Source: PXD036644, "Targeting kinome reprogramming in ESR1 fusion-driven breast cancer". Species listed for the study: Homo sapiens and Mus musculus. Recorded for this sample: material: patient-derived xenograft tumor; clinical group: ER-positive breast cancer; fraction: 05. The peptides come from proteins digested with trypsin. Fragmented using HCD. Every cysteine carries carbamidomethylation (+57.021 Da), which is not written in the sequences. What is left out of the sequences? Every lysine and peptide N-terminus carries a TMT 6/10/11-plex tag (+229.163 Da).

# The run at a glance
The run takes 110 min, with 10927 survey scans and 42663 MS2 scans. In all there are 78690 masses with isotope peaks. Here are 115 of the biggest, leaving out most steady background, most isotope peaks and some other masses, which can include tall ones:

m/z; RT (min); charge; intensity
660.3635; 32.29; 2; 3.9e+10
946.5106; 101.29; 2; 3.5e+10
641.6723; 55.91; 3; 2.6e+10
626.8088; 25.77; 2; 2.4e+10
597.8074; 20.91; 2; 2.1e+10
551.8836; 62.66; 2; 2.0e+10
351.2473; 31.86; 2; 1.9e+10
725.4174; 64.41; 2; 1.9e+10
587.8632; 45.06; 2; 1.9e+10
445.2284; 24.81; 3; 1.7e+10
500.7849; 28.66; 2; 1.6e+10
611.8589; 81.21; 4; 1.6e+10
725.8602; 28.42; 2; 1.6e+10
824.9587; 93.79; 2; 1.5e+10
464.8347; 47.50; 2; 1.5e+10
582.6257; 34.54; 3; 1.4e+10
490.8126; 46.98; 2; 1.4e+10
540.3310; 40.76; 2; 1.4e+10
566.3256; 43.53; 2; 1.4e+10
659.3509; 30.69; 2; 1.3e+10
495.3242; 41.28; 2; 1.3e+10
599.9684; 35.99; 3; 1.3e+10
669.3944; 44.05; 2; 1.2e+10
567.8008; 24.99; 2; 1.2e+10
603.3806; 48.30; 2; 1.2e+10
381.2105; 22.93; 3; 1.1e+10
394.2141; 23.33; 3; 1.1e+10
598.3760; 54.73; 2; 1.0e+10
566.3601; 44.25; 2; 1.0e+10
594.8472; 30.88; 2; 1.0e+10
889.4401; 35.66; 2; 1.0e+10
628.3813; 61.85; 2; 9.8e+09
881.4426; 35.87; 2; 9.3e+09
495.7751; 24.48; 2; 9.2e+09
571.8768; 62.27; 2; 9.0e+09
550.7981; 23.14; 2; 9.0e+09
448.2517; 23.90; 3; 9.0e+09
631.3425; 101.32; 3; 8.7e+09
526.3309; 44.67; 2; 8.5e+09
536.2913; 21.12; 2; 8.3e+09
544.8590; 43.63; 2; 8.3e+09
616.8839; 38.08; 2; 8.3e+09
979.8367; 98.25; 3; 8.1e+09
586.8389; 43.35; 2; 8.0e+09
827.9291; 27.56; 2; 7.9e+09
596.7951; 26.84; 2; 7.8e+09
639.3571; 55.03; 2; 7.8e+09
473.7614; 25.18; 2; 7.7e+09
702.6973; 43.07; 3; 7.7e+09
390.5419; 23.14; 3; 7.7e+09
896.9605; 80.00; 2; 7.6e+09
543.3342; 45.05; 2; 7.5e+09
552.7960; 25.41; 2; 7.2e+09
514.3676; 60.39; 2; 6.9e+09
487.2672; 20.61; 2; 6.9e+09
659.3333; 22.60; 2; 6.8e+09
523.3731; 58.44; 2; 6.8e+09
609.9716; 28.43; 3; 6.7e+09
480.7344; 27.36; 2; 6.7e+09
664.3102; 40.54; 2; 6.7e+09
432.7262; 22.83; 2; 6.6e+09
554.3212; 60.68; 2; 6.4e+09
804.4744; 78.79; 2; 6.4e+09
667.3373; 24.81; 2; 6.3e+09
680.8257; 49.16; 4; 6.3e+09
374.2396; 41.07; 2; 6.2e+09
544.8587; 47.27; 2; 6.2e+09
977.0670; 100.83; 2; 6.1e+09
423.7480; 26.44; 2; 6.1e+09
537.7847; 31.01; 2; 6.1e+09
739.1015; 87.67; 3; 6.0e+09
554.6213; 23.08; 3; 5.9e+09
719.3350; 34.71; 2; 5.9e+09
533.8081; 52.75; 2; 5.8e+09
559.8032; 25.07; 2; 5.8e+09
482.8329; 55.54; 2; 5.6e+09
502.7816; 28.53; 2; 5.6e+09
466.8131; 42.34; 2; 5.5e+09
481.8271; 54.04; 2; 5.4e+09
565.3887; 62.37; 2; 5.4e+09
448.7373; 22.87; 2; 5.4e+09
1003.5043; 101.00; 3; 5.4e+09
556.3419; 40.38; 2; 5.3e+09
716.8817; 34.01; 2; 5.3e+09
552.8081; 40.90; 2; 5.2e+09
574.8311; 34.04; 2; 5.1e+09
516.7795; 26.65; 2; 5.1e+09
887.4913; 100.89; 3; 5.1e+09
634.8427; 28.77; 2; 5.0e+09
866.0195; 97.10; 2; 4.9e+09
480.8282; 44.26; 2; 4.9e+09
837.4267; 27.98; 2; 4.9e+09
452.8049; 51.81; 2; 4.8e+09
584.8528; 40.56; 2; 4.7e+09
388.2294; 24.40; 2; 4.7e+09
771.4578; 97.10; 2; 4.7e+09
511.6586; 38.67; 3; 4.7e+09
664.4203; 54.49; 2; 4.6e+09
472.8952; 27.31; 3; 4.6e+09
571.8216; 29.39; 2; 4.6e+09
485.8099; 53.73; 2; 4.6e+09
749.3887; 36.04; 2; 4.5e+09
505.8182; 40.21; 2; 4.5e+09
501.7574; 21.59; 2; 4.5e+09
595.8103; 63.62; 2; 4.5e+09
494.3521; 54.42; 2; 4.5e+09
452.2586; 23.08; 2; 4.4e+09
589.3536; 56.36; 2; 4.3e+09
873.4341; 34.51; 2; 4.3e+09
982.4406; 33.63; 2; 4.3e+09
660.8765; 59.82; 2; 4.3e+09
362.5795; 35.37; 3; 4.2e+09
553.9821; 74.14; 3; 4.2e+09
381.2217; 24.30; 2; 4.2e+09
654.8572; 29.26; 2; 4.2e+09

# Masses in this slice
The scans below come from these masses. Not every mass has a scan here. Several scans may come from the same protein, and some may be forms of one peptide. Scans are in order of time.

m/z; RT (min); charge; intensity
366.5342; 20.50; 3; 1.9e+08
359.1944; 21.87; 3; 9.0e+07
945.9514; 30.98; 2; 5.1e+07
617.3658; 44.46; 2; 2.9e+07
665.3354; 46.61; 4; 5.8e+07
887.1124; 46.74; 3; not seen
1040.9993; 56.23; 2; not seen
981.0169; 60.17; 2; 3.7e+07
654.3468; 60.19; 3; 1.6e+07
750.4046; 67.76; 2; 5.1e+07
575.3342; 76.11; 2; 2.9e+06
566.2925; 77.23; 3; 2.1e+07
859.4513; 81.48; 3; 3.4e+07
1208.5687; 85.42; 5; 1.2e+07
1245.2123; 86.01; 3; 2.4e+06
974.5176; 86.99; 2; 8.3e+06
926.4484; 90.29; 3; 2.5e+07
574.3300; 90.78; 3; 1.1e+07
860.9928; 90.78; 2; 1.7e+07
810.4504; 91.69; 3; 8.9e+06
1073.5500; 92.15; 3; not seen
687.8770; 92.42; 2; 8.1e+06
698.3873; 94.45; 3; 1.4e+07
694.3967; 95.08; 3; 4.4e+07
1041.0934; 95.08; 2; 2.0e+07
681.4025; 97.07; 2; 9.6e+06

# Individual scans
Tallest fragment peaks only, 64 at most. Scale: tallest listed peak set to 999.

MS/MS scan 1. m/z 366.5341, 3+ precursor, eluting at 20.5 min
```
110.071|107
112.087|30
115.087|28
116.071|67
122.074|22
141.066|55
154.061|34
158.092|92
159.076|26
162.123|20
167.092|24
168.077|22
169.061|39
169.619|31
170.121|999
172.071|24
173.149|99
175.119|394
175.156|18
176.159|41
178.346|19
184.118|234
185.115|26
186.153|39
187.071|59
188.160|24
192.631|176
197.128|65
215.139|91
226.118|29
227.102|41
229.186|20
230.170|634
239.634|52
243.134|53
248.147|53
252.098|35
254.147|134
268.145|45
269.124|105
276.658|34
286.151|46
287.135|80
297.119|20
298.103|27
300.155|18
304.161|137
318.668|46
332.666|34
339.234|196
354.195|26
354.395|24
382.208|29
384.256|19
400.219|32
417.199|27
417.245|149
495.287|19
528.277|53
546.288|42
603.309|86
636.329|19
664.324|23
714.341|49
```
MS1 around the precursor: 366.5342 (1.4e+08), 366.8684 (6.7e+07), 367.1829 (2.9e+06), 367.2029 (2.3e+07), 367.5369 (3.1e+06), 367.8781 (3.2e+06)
Candidate: HQGELER (99%)
From: a variant or close relative of Myosin-10 (MYH10, P35580)
Annotated peaks: y1 = 175.12, y2 = 304.16, y3 = 417.25, y4 = 546.29, y5 = 603.31, b1++ = 184.12, b2 = 495.29, b2++ = 248.15, b3++ = 276.66, y1-NH3 = 158.09, y2-H2O = 286.15, y2-NH3 = 287.14, y3-NH3 = 400.22, y4-H2O = 528.28, y6-NH3 = 714.34, b2-NH3++ = 239.63, b3-NH3++ = 268.15, b4-NH3 = 664.32, b4-NH3++ = 332.67, a1 = 339.23, GEL internal = 300.16, Imm-H = 110.07, Imm-R-NH3 = 112.09, tag ion = 230.17

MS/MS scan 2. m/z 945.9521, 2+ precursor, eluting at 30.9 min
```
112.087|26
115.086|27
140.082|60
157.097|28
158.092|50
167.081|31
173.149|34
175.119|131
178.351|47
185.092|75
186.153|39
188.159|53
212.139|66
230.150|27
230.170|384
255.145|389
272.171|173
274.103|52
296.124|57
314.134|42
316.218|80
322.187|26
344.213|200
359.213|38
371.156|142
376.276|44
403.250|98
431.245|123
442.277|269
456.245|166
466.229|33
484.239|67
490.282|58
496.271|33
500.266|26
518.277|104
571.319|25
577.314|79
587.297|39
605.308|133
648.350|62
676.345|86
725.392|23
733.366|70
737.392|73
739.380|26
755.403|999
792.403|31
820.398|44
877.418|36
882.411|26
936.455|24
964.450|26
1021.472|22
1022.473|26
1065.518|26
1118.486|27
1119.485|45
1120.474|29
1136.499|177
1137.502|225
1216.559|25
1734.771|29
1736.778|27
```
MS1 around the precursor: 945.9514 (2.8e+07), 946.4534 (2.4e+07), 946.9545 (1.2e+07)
Candidate: NSSSAGSGSGDPSEGLPR (99%)
From: DDB1- and CUL4-associated factor 11 (DCAF11, Q8TEB1)
Annotated peaks: y1 = 175.12, y2 = 272.17, y4 = 442.28, y5 = 571.32, y7 = 755.40, b1 = 344.21, b2 = 431.25, b3 = 518.28, b4 = 605.31, b5 = 676.35, b6 = 733.37, b7 = 820.40, b8 = 877.42, b9 = 964.45, b10 = 1021.47, b11 = 1136.50, y1-NH3 = 158.09, y2-NH3 = 255.15, y7-H2O = 737.39, b3-H2O = 500.27, b4-H2O = 587.30, b11-H2O = 1118.49, a1 = 316.22, a2 = 403.25, a3 = 490.28, a4 = 577.31, a5 = 648.35, a7 = 792.40, a9 = 936.46, PS-CO internal = 157.10, PS-H2O internal = 167.08, PS internal = 185.09, SEG internal = 274.10, PSE-H2O internal = 296.12, PSE internal = 314.13, PSEG internal = 371.16, PSEGL internal = 484.24, Imm-R-NH3 = 112.09, tag ion = 230.17, b10 isotope = 1022.47, b11 isotope = 1137.50

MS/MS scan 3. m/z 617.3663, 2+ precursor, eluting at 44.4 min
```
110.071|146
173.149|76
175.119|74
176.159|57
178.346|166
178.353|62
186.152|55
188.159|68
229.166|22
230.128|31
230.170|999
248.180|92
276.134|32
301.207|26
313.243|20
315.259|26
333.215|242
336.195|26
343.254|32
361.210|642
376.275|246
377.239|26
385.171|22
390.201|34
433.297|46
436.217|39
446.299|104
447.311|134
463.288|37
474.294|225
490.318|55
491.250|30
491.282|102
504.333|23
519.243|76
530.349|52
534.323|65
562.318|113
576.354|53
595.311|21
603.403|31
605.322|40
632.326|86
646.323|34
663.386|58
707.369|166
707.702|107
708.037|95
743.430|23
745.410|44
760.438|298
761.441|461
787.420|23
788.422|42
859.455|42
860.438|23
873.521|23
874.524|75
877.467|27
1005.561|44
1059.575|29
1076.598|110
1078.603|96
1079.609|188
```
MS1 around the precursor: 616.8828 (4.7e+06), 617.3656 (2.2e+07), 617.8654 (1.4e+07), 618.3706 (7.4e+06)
Candidate: MIPSEAK (99%)
From: Isocitrate dehydrogenase [NAD] subunit alpha, mitochondrial (IDH3A, P50213)
Annotated peaks: y1 = 376.28, y2 = 447.31, y3 = 576.35, y4 = 663.39, y5 = 760.44, y6 = 873.52, b1 = 361.21, b2 = 474.29, b5 = 787.42, a1 = 333.22, a2 = 446.30, PSEA internal = 385.17, tag ion = 230.17

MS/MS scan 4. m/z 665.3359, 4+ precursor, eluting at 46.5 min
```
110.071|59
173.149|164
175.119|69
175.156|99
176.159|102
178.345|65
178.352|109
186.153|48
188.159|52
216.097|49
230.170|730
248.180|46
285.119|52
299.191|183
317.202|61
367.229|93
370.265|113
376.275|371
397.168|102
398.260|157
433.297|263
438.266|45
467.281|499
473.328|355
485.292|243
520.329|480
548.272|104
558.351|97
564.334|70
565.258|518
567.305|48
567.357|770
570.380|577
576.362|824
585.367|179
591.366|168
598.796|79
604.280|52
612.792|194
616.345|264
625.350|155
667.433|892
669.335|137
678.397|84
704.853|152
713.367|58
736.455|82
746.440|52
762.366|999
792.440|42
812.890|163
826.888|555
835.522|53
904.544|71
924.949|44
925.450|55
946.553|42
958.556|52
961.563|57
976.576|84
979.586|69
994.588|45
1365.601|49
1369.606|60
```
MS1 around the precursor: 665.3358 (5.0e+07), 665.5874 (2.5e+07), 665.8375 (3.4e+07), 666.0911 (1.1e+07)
Candidate: HAEQERDELADEITNSASGK (99%)
From: Myosin-10 (MYH10, P35580)
Annotated peaks: y1 = 376.28, y2 = 433.30, y3 = 520.33, y4 = 591.37, y5 = 678.40, y6 = 792.44, b1 = 367.23, b2 = 438.27, b3 = 567.31, b7++ = 548.27, b8++ = 612.79, b9++ = 669.34, b10++ = 704.85, b11++ = 762.37, b12++ = 826.89, b8-NH3++ = 604.28, b14-H2O++ = 924.95, ASG internal = 216.10, Imm-H = 110.07, tag ion = 230.17, b14-H2O++ isotope = 925.45

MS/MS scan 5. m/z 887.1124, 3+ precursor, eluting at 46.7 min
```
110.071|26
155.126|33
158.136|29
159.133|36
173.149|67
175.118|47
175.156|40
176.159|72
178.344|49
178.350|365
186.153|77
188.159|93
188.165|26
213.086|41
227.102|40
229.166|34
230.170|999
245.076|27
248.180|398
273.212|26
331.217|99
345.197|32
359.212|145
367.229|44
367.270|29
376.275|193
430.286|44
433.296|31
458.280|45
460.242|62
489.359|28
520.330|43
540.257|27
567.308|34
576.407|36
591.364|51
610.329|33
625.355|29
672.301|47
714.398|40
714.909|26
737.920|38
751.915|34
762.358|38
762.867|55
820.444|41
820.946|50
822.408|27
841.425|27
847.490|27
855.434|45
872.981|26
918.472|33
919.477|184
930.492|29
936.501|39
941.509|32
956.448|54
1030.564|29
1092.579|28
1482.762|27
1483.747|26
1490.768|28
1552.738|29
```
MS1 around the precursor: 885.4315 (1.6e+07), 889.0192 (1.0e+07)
Candidate: HAEQ[+0.9840]ERDELADEITNSASGK (15%) / HAEQERDELADEITN[+0.9840]SASGK (15%) / HAEQERDELADEITNSASGK at M+1 (5%) / something unlisted (65%)
From: Myosin-10 (MYH10, P35580), if the peptide is right
Annotated peaks (best match): y1 = 376.28, y2 = 433.30, y3 = 520.33, y4 = 591.36, b1 = 367.23, b3 = 567.31, b11++ = 762.87, Imm-H = 110.07, tag ion = 230.17

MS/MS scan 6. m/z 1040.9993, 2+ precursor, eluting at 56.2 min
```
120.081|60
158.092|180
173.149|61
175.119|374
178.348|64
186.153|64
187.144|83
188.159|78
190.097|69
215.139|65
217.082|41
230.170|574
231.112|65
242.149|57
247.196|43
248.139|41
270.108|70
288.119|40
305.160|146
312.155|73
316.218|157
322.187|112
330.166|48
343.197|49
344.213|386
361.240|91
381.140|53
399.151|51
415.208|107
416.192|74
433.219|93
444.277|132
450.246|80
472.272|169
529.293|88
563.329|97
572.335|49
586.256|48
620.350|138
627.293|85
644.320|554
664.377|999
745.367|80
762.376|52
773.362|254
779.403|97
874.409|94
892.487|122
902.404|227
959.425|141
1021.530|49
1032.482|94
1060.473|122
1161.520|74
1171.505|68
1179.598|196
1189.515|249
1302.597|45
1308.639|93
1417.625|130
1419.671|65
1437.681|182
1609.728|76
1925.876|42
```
Candidate: NQGDEEGTEIDTLQFR (99%)
From: DNA-directed RNA polymerases I and III subunit RPAC1 (POLR1C, O15160)
Annotated peaks: y1 = 175.12, y2 = 322.19, y3 = 450.25, y4 = 563.33, y5 = 664.38, y6 = 779.40, y7 = 892.49, y8 = 1021.53, y10 = 1179.60, y11 = 1308.64, y12 = 1437.68, y14 = 1609.73, b1 = 344.21, b2 = 472.27, b3 = 529.29, b4 = 644.32, b5 = 773.36, b6 = 902.40, b7 = 959.43, b8 = 1060.47, b9 = 1189.52, b10 = 1302.60, b11 = 1417.63, y1-NH3 = 158.09, y2-NH3 = 305.16, y3-NH3 = 433.22, y6-NH3 = 762.38, y12-H2O = 1419.67, b4-NH3 = 627.29, b9-H2O = 1171.51, a1 = 316.22, a2 = 444.28, a5 = 745.37, a6 = 874.41, a9 = 1161.52, parent-NH3++ = 1032.48, TL-CO internal = 187.14, TL internal = 215.14, DT internal = 217.08, LQ internal = 242.15, EGT-H2O internal = 270.11, EGT internal = 288.12, IDT-H2O internal = 312.16, IDT internal = 330.17, TLQ internal = 343.20, Imm-F = 120.08, tag ion = 230.17

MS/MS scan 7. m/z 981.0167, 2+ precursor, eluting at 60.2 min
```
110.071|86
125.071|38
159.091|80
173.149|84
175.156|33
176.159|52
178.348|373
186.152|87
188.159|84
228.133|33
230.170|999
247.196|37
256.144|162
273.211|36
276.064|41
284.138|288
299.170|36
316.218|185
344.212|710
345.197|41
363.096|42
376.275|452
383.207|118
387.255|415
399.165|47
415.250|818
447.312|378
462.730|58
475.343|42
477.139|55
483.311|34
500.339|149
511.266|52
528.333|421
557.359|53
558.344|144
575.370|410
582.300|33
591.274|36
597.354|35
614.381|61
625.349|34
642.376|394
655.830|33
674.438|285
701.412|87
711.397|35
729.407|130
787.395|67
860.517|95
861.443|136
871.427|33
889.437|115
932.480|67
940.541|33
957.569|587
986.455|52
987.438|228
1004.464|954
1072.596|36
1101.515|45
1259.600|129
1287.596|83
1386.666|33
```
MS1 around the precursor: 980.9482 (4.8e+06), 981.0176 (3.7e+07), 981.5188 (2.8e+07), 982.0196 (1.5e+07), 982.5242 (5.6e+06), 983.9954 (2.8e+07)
Candidate: NALNSCDPWVQAK (99%)
From: HEAT repeat-containing protein 5B (HEATR5B, Q9P2D3)
Annotated peaks: y1 = 376.28, y2 = 447.31, y3 = 575.37, y4 = 674.44, y5 = 860.52, y6 = 957.57, y7 = 1072.60, b1 = 344.21, b2 = 415.25, b3 = 528.33, b4 = 642.38, b5 = 729.41, b6 = 889.44, b7 = 1004.46, b8 = 1101.52, b9 = 1287.60, b10 = 1386.67, y3-H2O = 557.36, y3-NH3 = 558.34, y6-NH3 = 940.54, b4-NH3 = 625.35, b5-H2O = 711.40, b6-H2O = 871.43, b7-H2O = 986.46, b7-NH3 = 987.44, a1 = 316.22, a2 = 387.26, a3 = 500.34, a4 = 614.38, a5 = 701.41, a6 = 861.44, a9 = 1259.60, LN internal = 228.13, PW-CO internal = 256.14, CD internal = 276.06, PW internal = 284.14, ALN internal = 299.17, SCD internal = 363.10, PWV internal = 383.21, DPW internal = 399.17, NSCD internal = 477.14, PWVQ internal = 511.27, PWVQA internal = 582.30, Imm-W = 159.09, tag ion = 230.17

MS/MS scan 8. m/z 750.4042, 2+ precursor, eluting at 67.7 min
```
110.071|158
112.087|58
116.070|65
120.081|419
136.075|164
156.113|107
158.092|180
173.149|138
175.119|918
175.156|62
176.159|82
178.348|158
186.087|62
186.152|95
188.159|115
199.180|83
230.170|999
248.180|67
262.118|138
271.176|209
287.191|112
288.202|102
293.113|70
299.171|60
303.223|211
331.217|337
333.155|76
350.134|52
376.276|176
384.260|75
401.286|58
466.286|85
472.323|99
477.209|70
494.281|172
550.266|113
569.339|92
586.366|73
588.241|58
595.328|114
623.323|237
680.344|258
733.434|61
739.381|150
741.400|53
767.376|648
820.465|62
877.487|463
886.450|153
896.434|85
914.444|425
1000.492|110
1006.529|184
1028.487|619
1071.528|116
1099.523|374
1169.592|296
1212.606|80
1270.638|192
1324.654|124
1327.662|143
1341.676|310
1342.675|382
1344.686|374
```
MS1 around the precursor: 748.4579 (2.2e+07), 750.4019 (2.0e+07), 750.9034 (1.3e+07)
Candidate: TYEGSFNALLR (99%)
From: HEAT repeat-containing protein 5B (HEATR5B, Q9P2D3)
Annotated peaks: y1 = 175.12, y2 = 288.20, y3 = 401.29, y4 = 472.32, y5 = 586.37, y6 = 733.43, y7 = 820.47, y8 = 877.49, y9 = 1006.53, y10 = 1169.59, b1 = 331.22, b2 = 494.28, b3 = 623.32, b4 = 680.34, b5 = 767.38, b6 = 914.44, b7 = 1028.49, b8 = 1099.52, b9 = 1212.61, y1-NH3 = 158.09, y2-NH3 = 271.18, y3-NH3 = 384.26, y5-NH3 = 569.34, b6-H2O = 896.43, a1 = 303.22, a2 = 466.29, a3 = 595.33, a5 = 739.38, a6 = 886.45, a7 = 1000.49, a8 = 1071.53, parent-H2O++ = 741.40, NA internal = 186.09, FN internal = 262.12, YE internal = 293.11, NAL internal = 299.17, FNA internal = 333.16, YEG internal = 350.13, Imm-R-NH3 = 112.09, Imm-F = 120.08, Imm-Y = 136.08, tag ion = 230.17

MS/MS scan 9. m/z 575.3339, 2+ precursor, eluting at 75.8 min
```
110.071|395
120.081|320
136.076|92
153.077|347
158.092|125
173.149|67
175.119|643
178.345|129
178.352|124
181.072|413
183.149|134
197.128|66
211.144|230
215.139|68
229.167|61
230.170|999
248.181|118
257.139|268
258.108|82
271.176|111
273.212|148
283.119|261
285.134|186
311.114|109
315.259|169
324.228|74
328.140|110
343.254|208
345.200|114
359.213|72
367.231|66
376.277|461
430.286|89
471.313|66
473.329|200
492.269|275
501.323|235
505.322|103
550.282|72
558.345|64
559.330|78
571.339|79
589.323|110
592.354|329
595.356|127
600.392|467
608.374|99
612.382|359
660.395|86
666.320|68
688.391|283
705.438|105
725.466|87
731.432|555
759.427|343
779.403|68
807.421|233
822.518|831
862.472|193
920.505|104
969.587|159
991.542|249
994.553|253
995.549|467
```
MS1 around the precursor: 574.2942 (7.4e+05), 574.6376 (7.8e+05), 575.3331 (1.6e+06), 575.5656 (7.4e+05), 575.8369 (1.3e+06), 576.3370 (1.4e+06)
Candidate: LSAVMMLR (99%)
From: Isocitrate dehydrogenase [NAD] subunit alpha, mitochondrial (IDH3A, P50213)
Annotated peaks: y1 = 175.12, y4 = 550.28, y7 = 807.42, b1 = 343.25, b2 = 430.29, b3 = 501.32, b4 = 600.39, b5 = 731.43, b6 = 862.47, y1-NH3 = 158.09, y2-NH3 = 271.18, a1 = 315.26, a3 = 473.33, tag ion = 230.17

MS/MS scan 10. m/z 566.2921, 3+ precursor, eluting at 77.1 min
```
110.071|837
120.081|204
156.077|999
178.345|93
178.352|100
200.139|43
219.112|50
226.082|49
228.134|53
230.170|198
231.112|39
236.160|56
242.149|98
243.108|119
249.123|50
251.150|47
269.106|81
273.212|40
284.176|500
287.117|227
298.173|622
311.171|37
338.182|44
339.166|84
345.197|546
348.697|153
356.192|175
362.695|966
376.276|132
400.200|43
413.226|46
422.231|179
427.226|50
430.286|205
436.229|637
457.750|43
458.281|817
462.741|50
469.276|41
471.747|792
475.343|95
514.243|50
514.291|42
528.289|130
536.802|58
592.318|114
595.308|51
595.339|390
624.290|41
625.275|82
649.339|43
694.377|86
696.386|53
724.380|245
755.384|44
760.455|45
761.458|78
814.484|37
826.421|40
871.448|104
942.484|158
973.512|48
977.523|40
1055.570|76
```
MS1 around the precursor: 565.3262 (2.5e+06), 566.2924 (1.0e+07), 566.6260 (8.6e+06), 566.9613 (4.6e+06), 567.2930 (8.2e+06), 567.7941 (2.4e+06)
Candidate: DLHEFALQNLMH (99%)
From: HEAT repeat-containing protein 5B (HEATR5B, Q9P2D3)
Annotated peaks: y1 = 156.08, y2 = 287.12, y3 = 400.20, y4 = 514.24, y6 = 755.38, y7 = 826.42, b1 = 345.20, b2 = 458.28, b3 = 595.34, b3++ = 298.17, b4 = 724.38, b4++ = 362.70, b5 = 871.45, b5++ = 436.23, b6 = 942.48, b6++ = 471.75, b7 = 1055.57, b7++ = 528.29, b8++ = 592.32, b9++ = 649.34, y2-H2O = 269.11, y5-NH3 = 625.28, b5-H2O++ = 427.23, b6-H2O++ = 462.74, a2 = 430.29, a4 = 696.39, NL-CO internal = 200.14, FA internal = 219.11, NL internal = 228.13, LQ internal = 242.15, QN internal = 243.11, LH internal = 251.15, LQN internal = 356.19, LQNL internal = 469.28, Imm-H = 110.07, Imm-F = 120.08, tag ion = 230.17

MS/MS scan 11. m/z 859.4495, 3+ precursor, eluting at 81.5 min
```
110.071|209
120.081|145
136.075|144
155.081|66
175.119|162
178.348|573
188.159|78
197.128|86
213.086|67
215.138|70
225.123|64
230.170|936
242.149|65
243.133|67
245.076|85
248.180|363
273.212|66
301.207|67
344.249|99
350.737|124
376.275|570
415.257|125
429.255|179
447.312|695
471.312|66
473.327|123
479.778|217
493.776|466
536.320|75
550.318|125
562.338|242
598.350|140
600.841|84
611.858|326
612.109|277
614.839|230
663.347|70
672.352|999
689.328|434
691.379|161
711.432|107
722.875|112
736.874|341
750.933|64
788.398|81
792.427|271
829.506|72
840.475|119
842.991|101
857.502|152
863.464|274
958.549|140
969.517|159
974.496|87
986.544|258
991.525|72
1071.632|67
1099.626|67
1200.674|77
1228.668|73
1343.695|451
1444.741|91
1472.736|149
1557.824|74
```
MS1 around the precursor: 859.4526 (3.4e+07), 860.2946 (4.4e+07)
Candidate: RTQLEELEDELQATEDAK (99%)
From: Myosin-10 (MYH10, P35580)
Annotated peaks: y1 = 376.28, y2 = 447.31, y3 = 562.34, y4 = 691.38, y5 = 792.43, y6 = 863.46, y7 = 991.53, b5 = 857.50, b5++ = 429.26, b6 = 986.54, b6++ = 493.78, b7 = 1099.63, b7++ = 550.32, b8 = 1228.67, b8++ = 614.84, b9 = 1343.70, b9++ = 672.35, b10 = 1472.74, b10++ = 736.87, y7-NH3 = 974.50, b3-NH3 = 598.35, b4-NH3 = 711.43, b5-NH3 = 840.48, b6-NH3 = 969.52, b9-H2O++ = 663.35, a5 = 829.51, a6 = 958.55, a7 = 1071.63, a8 = 1200.67, a10 = 1444.74, LE-CO internal = 215.14, LE-H2O internal = 225.12, QL internal = 242.15, LE internal = 243.13, ED internal = 245.08, tag ion = 230.17

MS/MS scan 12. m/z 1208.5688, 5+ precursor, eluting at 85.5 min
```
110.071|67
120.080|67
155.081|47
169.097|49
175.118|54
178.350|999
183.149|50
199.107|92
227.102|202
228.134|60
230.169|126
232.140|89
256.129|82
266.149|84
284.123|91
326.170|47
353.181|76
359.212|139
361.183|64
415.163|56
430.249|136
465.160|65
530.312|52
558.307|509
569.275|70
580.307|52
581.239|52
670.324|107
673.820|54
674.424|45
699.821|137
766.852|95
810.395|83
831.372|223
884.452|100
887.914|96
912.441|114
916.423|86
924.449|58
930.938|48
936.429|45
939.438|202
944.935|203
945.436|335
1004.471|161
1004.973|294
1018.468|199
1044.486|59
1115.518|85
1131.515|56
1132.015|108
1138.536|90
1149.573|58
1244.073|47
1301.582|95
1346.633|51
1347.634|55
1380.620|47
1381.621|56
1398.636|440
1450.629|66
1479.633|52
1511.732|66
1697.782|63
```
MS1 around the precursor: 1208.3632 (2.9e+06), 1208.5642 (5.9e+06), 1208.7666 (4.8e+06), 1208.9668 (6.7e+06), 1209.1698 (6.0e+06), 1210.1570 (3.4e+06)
Candidate: not identified

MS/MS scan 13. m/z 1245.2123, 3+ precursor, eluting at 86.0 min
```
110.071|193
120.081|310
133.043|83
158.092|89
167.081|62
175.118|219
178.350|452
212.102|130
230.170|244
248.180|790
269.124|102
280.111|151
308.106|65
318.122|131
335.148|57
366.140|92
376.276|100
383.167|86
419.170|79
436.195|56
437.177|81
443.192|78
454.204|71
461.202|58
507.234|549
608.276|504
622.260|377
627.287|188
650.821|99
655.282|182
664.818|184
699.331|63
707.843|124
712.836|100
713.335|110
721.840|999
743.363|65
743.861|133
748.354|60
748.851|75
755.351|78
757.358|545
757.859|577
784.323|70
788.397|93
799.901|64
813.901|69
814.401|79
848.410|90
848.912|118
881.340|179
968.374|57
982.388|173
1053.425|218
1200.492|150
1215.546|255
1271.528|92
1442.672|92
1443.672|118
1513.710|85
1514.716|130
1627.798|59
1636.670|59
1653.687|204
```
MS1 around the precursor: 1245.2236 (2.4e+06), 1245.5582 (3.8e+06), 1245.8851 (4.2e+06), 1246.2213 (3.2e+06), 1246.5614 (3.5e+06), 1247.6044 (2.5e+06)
Candidate: not identified

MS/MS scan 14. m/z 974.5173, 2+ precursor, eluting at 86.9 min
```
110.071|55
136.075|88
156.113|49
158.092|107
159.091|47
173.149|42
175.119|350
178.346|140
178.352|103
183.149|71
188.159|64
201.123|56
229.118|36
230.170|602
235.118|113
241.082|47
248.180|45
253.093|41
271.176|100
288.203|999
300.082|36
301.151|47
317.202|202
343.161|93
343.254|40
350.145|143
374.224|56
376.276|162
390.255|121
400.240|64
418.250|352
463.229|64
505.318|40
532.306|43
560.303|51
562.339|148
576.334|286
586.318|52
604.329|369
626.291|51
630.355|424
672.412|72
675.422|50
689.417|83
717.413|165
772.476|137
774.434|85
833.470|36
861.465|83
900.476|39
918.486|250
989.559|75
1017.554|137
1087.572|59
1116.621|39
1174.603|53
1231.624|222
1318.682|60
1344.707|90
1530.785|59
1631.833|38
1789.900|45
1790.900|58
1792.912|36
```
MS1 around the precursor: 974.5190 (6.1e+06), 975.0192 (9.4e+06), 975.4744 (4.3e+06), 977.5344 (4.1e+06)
Candidate: STWIGSGVVSDLNDLR (99%)
From: HEAT repeat-containing protein 5B (HEATR5B, Q9P2D3)
Annotated peaks: y1 = 175.12, y2 = 288.20, y5 = 630.36, y10 = 1087.57, y11 = 1174.60, y12 = 1231.62, y13 = 1344.71, y14 = 1530.79, y15 = 1631.83, b1 = 317.20, b2 = 418.25, b3 = 604.33, b4 = 717.41, b5 = 774.43, b6 = 861.47, b7 = 918.49, b8 = 1017.55, b9 = 1116.62, b11 = 1318.68, y1-NH3 = 158.09, y2-NH3 = 271.18, b2-H2O = 400.24, b3-H2O = 586.32, b7-H2O = 900.48, a2 = 390.26, a3 = 576.33, a4 = 689.42, a6 = 833.47, a8 = 989.56, DL-CO internal = 201.12, DL internal = 229.12, GSGV internal = 301.15, DLN internal = 343.16, Imm-W = 159.09, tag ion = 230.17

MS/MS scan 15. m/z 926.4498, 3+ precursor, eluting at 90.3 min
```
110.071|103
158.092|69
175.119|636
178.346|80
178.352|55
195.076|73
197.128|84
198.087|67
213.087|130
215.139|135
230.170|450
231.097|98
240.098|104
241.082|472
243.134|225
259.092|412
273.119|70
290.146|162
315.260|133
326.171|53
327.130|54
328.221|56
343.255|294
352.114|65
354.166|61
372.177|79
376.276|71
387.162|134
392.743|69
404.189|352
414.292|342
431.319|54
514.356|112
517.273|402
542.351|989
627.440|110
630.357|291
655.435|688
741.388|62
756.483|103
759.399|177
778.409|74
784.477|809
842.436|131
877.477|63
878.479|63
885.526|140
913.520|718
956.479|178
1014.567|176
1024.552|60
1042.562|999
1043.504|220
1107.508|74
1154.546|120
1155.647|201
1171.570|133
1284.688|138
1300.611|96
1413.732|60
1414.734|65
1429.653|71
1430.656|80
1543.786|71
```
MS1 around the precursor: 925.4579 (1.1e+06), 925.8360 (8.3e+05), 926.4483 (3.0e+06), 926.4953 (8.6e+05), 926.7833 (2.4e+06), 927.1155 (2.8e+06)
Candidate: IAQLEEELEEEQSNM[+15.9949]ELLNDR (99%)
From: Myosin-10 (MYH10, P35580)
Annotated peaks: y1 = 175.12, y2 = 290.15, y3 = 404.19, y4 = 517.27, y5 = 630.36, y6 = 759.40, y9 = 1107.51, b1 = 343.26, b2 = 414.29, b3 = 542.35, b4 = 655.44, b5 = 784.48, b6 = 913.52, b7 = 1042.56, b8 = 1155.65, b9 = 1284.69, b10 = 1413.73, y1-NH3 = 158.09, y2-NH3 = 273.12, y3-NH3 = 387.16, y6-H2O = 741.39, y7-CH4SO = 842.44, y8-CH4SO = 956.48, y10-CH4SO = 1171.57, y11-CH4SO = 1300.61, y12-CH4SO = 1429.65, b7-H2O = 1024.55, a1 = 315.26, a3 = 514.36, a4 = 627.44, a5 = 756.48, a6 = 885.53, a7 = 1014.57, LE-CO internal = 215.14, EE-CO internal = 231.10, EE-H2O internal = 241.08, LE internal = 243.13, EE internal = 259.09, LEE-H2O internal = 354.17, LEE internal = 372.18, tag ion = 230.17, b10 isotope = 1414.73, y12-CH4SO isotope = 1430.66

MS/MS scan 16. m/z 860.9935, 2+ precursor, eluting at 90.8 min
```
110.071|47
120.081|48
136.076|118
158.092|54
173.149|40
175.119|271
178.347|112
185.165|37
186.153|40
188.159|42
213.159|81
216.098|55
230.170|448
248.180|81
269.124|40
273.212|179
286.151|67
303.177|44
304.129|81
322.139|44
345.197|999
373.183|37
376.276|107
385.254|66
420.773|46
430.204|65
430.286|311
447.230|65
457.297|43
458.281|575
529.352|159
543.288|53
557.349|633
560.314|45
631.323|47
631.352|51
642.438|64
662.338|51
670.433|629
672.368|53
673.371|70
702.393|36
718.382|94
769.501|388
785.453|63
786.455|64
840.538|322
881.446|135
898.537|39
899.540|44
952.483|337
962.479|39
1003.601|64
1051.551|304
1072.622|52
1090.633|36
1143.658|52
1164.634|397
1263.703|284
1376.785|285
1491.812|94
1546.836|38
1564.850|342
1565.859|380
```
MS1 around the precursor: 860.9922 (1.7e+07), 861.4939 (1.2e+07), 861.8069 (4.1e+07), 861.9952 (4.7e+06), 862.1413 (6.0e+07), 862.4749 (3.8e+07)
Candidate: DIVLVAYSALGSQR (99%)
From: Aldo-keto reductase family 1 member C3 (AKR1C3, P42330) (or a close relative)
Annotated peaks: y1 = 175.12, y2 = 303.18, y4 = 447.23, y5 = 560.31, y6 = 631.35, y7 = 718.38, y8 = 881.45, y9 = 952.48, y10 = 1051.55, y11 = 1164.63, y12 = 1263.70, y13 = 1376.79, b1 = 345.20, b2 = 458.28, b3 = 557.35, b4 = 670.43, b5 = 769.50, b6 = 840.54, b7 = 1003.60, b8 = 1090.63, y1-NH3 = 158.09, y2-NH3 = 286.15, y3-NH3 = 373.18, y4-NH3 = 430.20, y5-NH3 = 543.29, b8-H2O = 1072.62, b9-H2O = 1143.66, a2 = 430.29, a3 = 529.35, a4 = 642.44, IV-CO internal = 185.17, IV internal = 213.16, SQ internal = 216.10, AYS-H2O internal = 304.13, AYS internal = 322.14, Imm-Y = 136.08, tag ion = 230.17

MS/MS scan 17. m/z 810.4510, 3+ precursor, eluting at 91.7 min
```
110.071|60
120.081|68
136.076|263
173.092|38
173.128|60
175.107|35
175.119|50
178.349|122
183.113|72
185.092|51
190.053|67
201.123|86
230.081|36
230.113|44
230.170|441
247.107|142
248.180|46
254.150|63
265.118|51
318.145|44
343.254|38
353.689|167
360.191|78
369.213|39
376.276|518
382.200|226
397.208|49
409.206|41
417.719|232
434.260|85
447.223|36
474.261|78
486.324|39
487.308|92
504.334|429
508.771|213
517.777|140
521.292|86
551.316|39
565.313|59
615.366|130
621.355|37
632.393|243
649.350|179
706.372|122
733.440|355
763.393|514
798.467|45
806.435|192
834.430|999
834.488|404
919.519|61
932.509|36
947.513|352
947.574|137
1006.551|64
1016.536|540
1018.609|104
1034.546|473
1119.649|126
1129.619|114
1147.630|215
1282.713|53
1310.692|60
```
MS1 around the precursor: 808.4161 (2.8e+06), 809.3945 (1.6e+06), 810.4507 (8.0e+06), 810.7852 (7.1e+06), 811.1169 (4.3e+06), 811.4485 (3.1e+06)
Candidate: GFSQGGALSLYTALTTQQK (99%)
From: Acyl-protein thioesterase 1 (LYPLA1, O75608)
Annotated peaks: y1 = 376.28, y2 = 504.33, y3 = 632.39, y4 = 733.44, y5 = 834.49, y6 = 947.57, y7 = 1018.61, y8 = 1119.65, y9 = 1282.71, y12++ = 798.47, b2 = 434.26, b3 = 521.29, b4 = 649.35, b5 = 706.37, b6 = 763.39, b7 = 834.43, b8 = 947.51, b9 = 1034.55, b10 = 1147.63, b11 = 1310.69, y2-H2O = 486.32, y2-NH3 = 487.31, y3-NH3 = 615.37, b9-H2O = 1016.54, b10-H2O = 1129.62, a4 = 621.36, a7 = 806.44, a8 = 919.52, a9 = 1006.55, TA internal = 173.09, LS-CO internal = 173.13, LS-H2O internal = 183.11, LS internal = 201.12, TQ internal = 230.11, YT-H2O internal = 247.11, YT internal = 265.12, Imm-F = 120.08, Imm-Y = 136.08, tag ion = 230.17

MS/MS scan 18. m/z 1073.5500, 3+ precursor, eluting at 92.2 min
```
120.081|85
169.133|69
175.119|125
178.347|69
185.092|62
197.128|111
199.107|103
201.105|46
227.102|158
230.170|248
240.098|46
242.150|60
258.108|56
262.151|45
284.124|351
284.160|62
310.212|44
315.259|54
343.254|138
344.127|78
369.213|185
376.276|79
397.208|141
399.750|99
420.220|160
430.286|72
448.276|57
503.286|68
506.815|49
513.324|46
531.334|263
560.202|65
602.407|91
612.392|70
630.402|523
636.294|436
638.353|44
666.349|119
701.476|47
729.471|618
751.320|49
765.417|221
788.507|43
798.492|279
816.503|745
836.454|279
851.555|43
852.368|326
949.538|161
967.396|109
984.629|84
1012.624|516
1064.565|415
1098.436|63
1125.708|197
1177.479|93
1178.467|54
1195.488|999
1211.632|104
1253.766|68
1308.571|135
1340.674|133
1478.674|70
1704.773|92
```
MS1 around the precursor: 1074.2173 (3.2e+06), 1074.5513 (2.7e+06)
Candidate: LSTVVSPVIQSSSPEGLIPMDTDSESASR (99%)
From: tRNA (32-2'-O)-methyltransferase regulator THADA (THADA, Q6YHU6)
Annotated peaks: y1 = 175.12, y2 = 262.15, y4 = 420.22, y6 = 636.29, y7 = 751.32, y8 = 852.37, y9 = 967.40, y10 = 1098.44, y11 = 1195.49, y12 = 1308.57, y14 = 1478.67, y16 = 1704.77, b1 = 343.25, b2 = 430.29, b3 = 531.33, b4 = 630.40, b5 = 729.47, b6 = 816.50, b8 = 1012.62, b9 = 1125.71, b10 = 1253.77, y11-H2O = 1177.48, y11-NH3 = 1178.47, b3-H2O = 513.32, b4-H2O = 612.39, b6-H2O = 798.49, a1 = 315.26, a4 = 602.41, a5 = 701.48, a6 = 788.51, a8 = 984.63, PV-CO internal = 169.13, SP internal = 185.09, PV internal = 197.13, PE-CO internal = 199.11, PE internal = 227.10, IQ internal = 242.15, PEG internal = 284.12, VSP internal = 284.16, PVI internal = 310.21, PMD internal = 344.13, PEGL internal = 397.21, PMDTD internal = 560.20, tag ion = 230.17

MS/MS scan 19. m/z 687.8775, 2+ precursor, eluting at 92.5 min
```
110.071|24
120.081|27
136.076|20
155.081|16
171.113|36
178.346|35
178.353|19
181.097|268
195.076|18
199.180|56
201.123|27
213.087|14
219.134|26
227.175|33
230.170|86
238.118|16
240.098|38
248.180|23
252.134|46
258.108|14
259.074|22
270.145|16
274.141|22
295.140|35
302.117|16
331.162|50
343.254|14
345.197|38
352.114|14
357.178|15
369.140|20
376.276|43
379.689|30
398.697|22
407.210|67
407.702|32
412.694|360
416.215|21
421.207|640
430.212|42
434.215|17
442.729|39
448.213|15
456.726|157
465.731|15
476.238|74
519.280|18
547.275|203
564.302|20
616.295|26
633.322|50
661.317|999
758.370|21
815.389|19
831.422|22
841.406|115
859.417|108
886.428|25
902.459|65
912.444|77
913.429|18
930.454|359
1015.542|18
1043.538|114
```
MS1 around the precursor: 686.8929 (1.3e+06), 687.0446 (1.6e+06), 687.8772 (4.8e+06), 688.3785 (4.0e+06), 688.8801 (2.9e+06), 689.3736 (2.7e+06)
Candidate: DMANPTALLLS (99%)
From: Isocitrate dehydrogenase [NAD] subunit alpha, mitochondrial (IDH3A, P50213)
Annotated peaks: y2 = 219.13, b1 = 345.20, b2 = 476.24, b3 = 547.28, b4 = 661.32, b5 = 758.37, b6 = 859.42, b7 = 930.45, b8 = 1043.54, y2-H2O = 201.12, b6-H2O = 841.41, b7-H2O = 912.44, b7-NH3 = 913.43, a3 = 519.28, a4 = 633.32, a6 = 831.42, a7 = 902.46, a8 = 1015.54, LL-CO internal = 199.18, LL internal = 227.18, PTA-H2O internal = 252.13, PTA internal = 270.15, tag ion = 230.17

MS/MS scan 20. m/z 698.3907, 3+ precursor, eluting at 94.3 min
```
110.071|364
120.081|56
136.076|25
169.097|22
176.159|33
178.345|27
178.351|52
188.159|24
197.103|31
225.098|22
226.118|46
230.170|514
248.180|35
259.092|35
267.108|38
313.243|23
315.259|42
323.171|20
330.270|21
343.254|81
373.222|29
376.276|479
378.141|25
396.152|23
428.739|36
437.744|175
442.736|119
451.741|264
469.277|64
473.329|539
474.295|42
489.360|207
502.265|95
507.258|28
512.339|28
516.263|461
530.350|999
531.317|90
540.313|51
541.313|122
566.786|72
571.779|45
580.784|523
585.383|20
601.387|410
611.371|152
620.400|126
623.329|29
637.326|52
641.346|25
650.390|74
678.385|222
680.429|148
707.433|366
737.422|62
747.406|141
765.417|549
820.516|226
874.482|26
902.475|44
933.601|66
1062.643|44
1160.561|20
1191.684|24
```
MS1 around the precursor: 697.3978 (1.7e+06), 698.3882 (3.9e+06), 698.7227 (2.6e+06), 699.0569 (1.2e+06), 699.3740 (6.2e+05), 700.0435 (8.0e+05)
Candidate: IMGFSHEEILSMLK (99%)
From: Myosin-10 (MYH10, P35580)
Annotated peaks: y1 = 376.28, y2 = 489.36, y3 = 620.40, y4 = 707.43, y5 = 820.52, y6 = 933.60, y7 = 1062.64, y8 = 1191.68, b1 = 343.25, b2 = 474.30, b3 = 531.32, b4 = 678.39, b5 = 765.42, b6 = 902.48, b6++ = 451.74, b7++ = 516.26, b8 = 1160.56, b8++ = 580.78, b9++ = 637.33, b5-H2O = 747.41, b6-H2O++ = 442.74, b7-H2O++ = 507.26, b8-H2O++ = 571.78, a1 = 315.26, a4 = 650.39, a5 = 737.42, a6 = 874.48, SH-CO internal = 197.10, SH internal = 225.10, EE internal = 259.09, HE internal = 267.11, HEE-H2O internal = 378.14, HEE internal = 396.15, Imm-H = 110.07, Imm-F = 120.08, tag ion = 230.17

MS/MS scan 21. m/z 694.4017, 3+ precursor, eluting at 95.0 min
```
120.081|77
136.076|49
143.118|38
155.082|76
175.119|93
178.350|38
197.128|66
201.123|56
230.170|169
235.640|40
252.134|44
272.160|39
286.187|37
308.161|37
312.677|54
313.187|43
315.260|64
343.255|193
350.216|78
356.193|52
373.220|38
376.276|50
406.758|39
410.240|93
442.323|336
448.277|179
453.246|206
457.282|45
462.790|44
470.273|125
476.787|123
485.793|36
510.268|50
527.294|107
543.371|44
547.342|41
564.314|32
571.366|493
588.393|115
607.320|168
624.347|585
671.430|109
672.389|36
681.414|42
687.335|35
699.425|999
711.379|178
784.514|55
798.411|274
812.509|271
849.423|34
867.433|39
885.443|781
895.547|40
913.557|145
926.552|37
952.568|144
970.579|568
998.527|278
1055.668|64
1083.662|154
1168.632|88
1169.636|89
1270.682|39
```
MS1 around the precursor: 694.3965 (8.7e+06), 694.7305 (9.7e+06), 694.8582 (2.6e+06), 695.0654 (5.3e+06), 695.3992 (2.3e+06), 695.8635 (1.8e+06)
Candidate: LVEQLTGLISSSPGPPTR (90%)
From: HEAT repeat-containing protein 5B (HEATR5B, Q9P2D3)
Annotated peaks: y1 = 175.12, y3 = 373.22, y4 = 470.27, y4++ = 235.64, y5 = 527.29, y6 = 624.35, y6++ = 312.68, y7 = 711.38, y7++ = 356.19, y8 = 798.41, y9 = 885.44, y10 = 998.53, y12 = 1168.63, b1 = 343.26, b2 = 442.32, b3 = 571.37, b4 = 699.43, b5 = 812.51, b6 = 913.56, b7 = 970.58, b8 = 1083.66, y4-NH3 = 453.25, y5-NH3 = 510.27, y6-NH3 = 607.32, y9-H2O = 867.43, b4-H2O = 681.41, b6-H2O = 895.55, b7-H2O = 952.57, a1 = 315.26, a3 = 543.37, a4 = 671.43, a5 = 784.51, a8 = 1055.67, PG internal = 155.08, IS internal = 201.12, PGP internal = 252.13, LTG internal = 272.16, tag ion = 230.17, y12 isotope = 1169.64

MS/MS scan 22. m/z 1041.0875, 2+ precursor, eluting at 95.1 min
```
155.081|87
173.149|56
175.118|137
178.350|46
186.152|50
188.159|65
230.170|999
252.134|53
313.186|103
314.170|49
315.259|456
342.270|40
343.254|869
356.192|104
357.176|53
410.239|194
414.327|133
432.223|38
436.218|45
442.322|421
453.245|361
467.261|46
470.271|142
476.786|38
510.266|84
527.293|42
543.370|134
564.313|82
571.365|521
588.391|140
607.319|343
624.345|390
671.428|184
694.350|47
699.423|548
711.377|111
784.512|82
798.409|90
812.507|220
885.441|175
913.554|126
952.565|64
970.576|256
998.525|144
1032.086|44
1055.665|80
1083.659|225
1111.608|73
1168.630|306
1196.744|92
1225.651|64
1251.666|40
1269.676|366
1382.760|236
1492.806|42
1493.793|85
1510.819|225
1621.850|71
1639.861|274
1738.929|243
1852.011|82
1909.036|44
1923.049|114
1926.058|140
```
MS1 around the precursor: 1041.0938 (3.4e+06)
Same neutral mass as scan 21, at another charge and at about the same time. The peaks in common include that scan's y4, y5, y6, y7, y8, y9, y10 and y12.
Candidate: LVEQLTGLISSSPGPPTR (99%)
From: HEAT repeat-containing protein 5B (HEATR5B, Q9P2D3)
Annotated peaks: y1 = 175.12, y4 = 470.27, y5 = 527.29, y6 = 624.35, y7 = 711.38, y8 = 798.41, y9 = 885.44, y10 = 998.53, y11 = 1111.61, y12 = 1168.63, y13 = 1269.68, y14 = 1382.76, y15 = 1510.82, y16 = 1639.86, y17 = 1738.93, b1 = 343.25, b2 = 442.32, b3 = 571.37, b4 = 699.42, b5 = 812.51, b6 = 913.55, b7 = 970.58, b8 = 1083.66, b9 = 1196.74, y3-NH3 = 356.19, y4-NH3 = 453.25, y5-NH3 = 510.27, y6-NH3 = 607.32, y7-NH3 = 694.35, y13-H2O = 1251.67, y15-H2O = 1492.81, y15-NH3 = 1493.79, y16-H2O = 1621.85, b7-H2O = 952.57, a1 = 315.26, a2 = 414.33, a3 = 543.37, a4 = 671.43, a5 = 784.51, a8 = 1055.67, parent-H2O++ = 1032.09, PG internal = 155.08, PGP internal = 252.13, VEQ internal = 357.18, tag ion = 230.17

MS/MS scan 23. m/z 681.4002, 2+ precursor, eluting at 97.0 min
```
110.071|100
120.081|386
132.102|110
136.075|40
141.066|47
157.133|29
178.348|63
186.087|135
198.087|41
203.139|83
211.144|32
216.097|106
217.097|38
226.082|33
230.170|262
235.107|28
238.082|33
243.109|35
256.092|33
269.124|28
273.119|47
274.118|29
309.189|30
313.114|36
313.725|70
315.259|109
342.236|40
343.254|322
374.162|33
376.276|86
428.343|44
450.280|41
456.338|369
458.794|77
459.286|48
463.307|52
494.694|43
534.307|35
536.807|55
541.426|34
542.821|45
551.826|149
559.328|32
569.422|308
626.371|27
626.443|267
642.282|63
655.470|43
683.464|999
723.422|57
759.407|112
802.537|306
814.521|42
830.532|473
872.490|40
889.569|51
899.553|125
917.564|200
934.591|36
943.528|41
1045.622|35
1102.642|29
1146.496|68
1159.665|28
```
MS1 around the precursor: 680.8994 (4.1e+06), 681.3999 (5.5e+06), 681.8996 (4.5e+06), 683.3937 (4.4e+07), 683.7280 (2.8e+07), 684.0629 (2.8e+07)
Candidate: IILGGFSQGGAL (99%)
From: Acyl-protein thioesterase 1 (LYPLA1, O75608)
Annotated peaks: y1 = 132.10, y2 = 203.14, b1 = 343.25, b2 = 456.34, b3 = 569.42, b4 = 626.44, b5 = 683.46, b6 = 830.53, b7 = 917.56, b8 = 1045.62, b9 = 1102.64, b10 = 1159.67, b7-H2O = 899.55, a1 = 315.26, a2 = 428.34, a3 = 541.43, a5 = 655.47, a6 = 802.54, a7 = 889.57, QG internal = 186.09, SQ-H2O internal = 198.09, SQ internal = 216.10, FS-H2O internal = 217.10, FS internal = 235.11, QGG internal = 243.11, SQG internal = 273.12, Imm-F = 120.08, tag ion = 230.17

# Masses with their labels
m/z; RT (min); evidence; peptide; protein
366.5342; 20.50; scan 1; HQGELER; a variant or close relative of MYH10
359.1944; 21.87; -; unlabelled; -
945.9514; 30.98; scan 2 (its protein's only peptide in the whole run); NSSSAGSGSGDPSEGLPR; DCAF11 (rests on one peptide)
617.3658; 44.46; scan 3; MIPSEAK; IDH3A
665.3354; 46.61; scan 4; HAEQERDELADEITNSASGK; MYH10
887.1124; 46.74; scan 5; HAEQ[+0.9840]ERDELADEITNSASGK (only a guess); MYH10, if the peptide is right
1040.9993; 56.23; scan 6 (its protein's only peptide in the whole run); NQGDEEGTEIDTLQFR; POLR1C (rests on one peptide)
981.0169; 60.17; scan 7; NALNSCDPWVQAK; HEATR5B
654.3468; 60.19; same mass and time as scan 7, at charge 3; NALNSCDPWVQAK; HEATR5B
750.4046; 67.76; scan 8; TYEGSFNALLR; HEATR5B
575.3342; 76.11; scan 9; LSAVMMLR; IDH3A
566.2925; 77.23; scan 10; DLHEFALQNLMH; HEATR5B
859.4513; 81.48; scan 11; RTQLEELEDELQATEDAK; MYH10
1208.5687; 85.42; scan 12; unlabelled; -
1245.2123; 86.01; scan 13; unlabelled; -
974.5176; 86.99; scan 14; STWIGSGVVSDLNDLR; HEATR5B
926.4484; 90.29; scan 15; IAQLEEELEEEQSNM[+15.9949]ELLNDR; MYH10
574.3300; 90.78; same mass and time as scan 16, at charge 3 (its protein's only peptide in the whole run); DIVLVAYSALGSQR; AKR1C3 (or a close relative) (rests on one peptide)
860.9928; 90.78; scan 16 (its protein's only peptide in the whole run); DIVLVAYSALGSQR; AKR1C3 (or a close relative) (rests on one peptide)
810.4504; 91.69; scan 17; GFSQGGALSLYTALTTQQK; LYPLA1
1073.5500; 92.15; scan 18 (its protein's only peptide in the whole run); LSTVVSPVIQSSSPEGLIPMDTDSESASR; THADA (rests on one peptide)
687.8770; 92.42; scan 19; DMANPTALLLS; IDH3A
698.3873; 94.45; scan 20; IMGFSHEEILSMLK; MYH10
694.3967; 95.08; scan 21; LVEQLTGLISSSPGPPTR; HEATR5B
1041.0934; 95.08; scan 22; LVEQLTGLISSSPGPPTR; HEATR5B
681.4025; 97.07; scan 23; IILGGFSQGGAL; LYPLA1

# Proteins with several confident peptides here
- Scans 1, 4, 11, 15 and 20: 5 peptides of Myosin-10 (MYH10, P35580) or of its close relatives. Scan 5 may belong here too.
- Scans 3, 9 and 19: 3 peptides of Isocitrate dehydrogenase [NAD] subunit alpha, mitochondrial (IDH3A, P50213). These scans cover residues 79-85 and 300-316 of its 366 residues.
- Scans 7, 8, 10, 14, 21 and 22: 5 peptides of HEAT repeat-containing protein 5B (HEATR5B, Q9P2D3). These scans cover residues 52-69, 684-694, 1371-1386, 1891-1903 and 2001-2012 of its 2071 residues.
- Scans 17 and 23: 2 peptides of Acyl-protein thioesterase 1 (LYPLA1, O75608). These scans cover residues 113-135 of its 230 residues.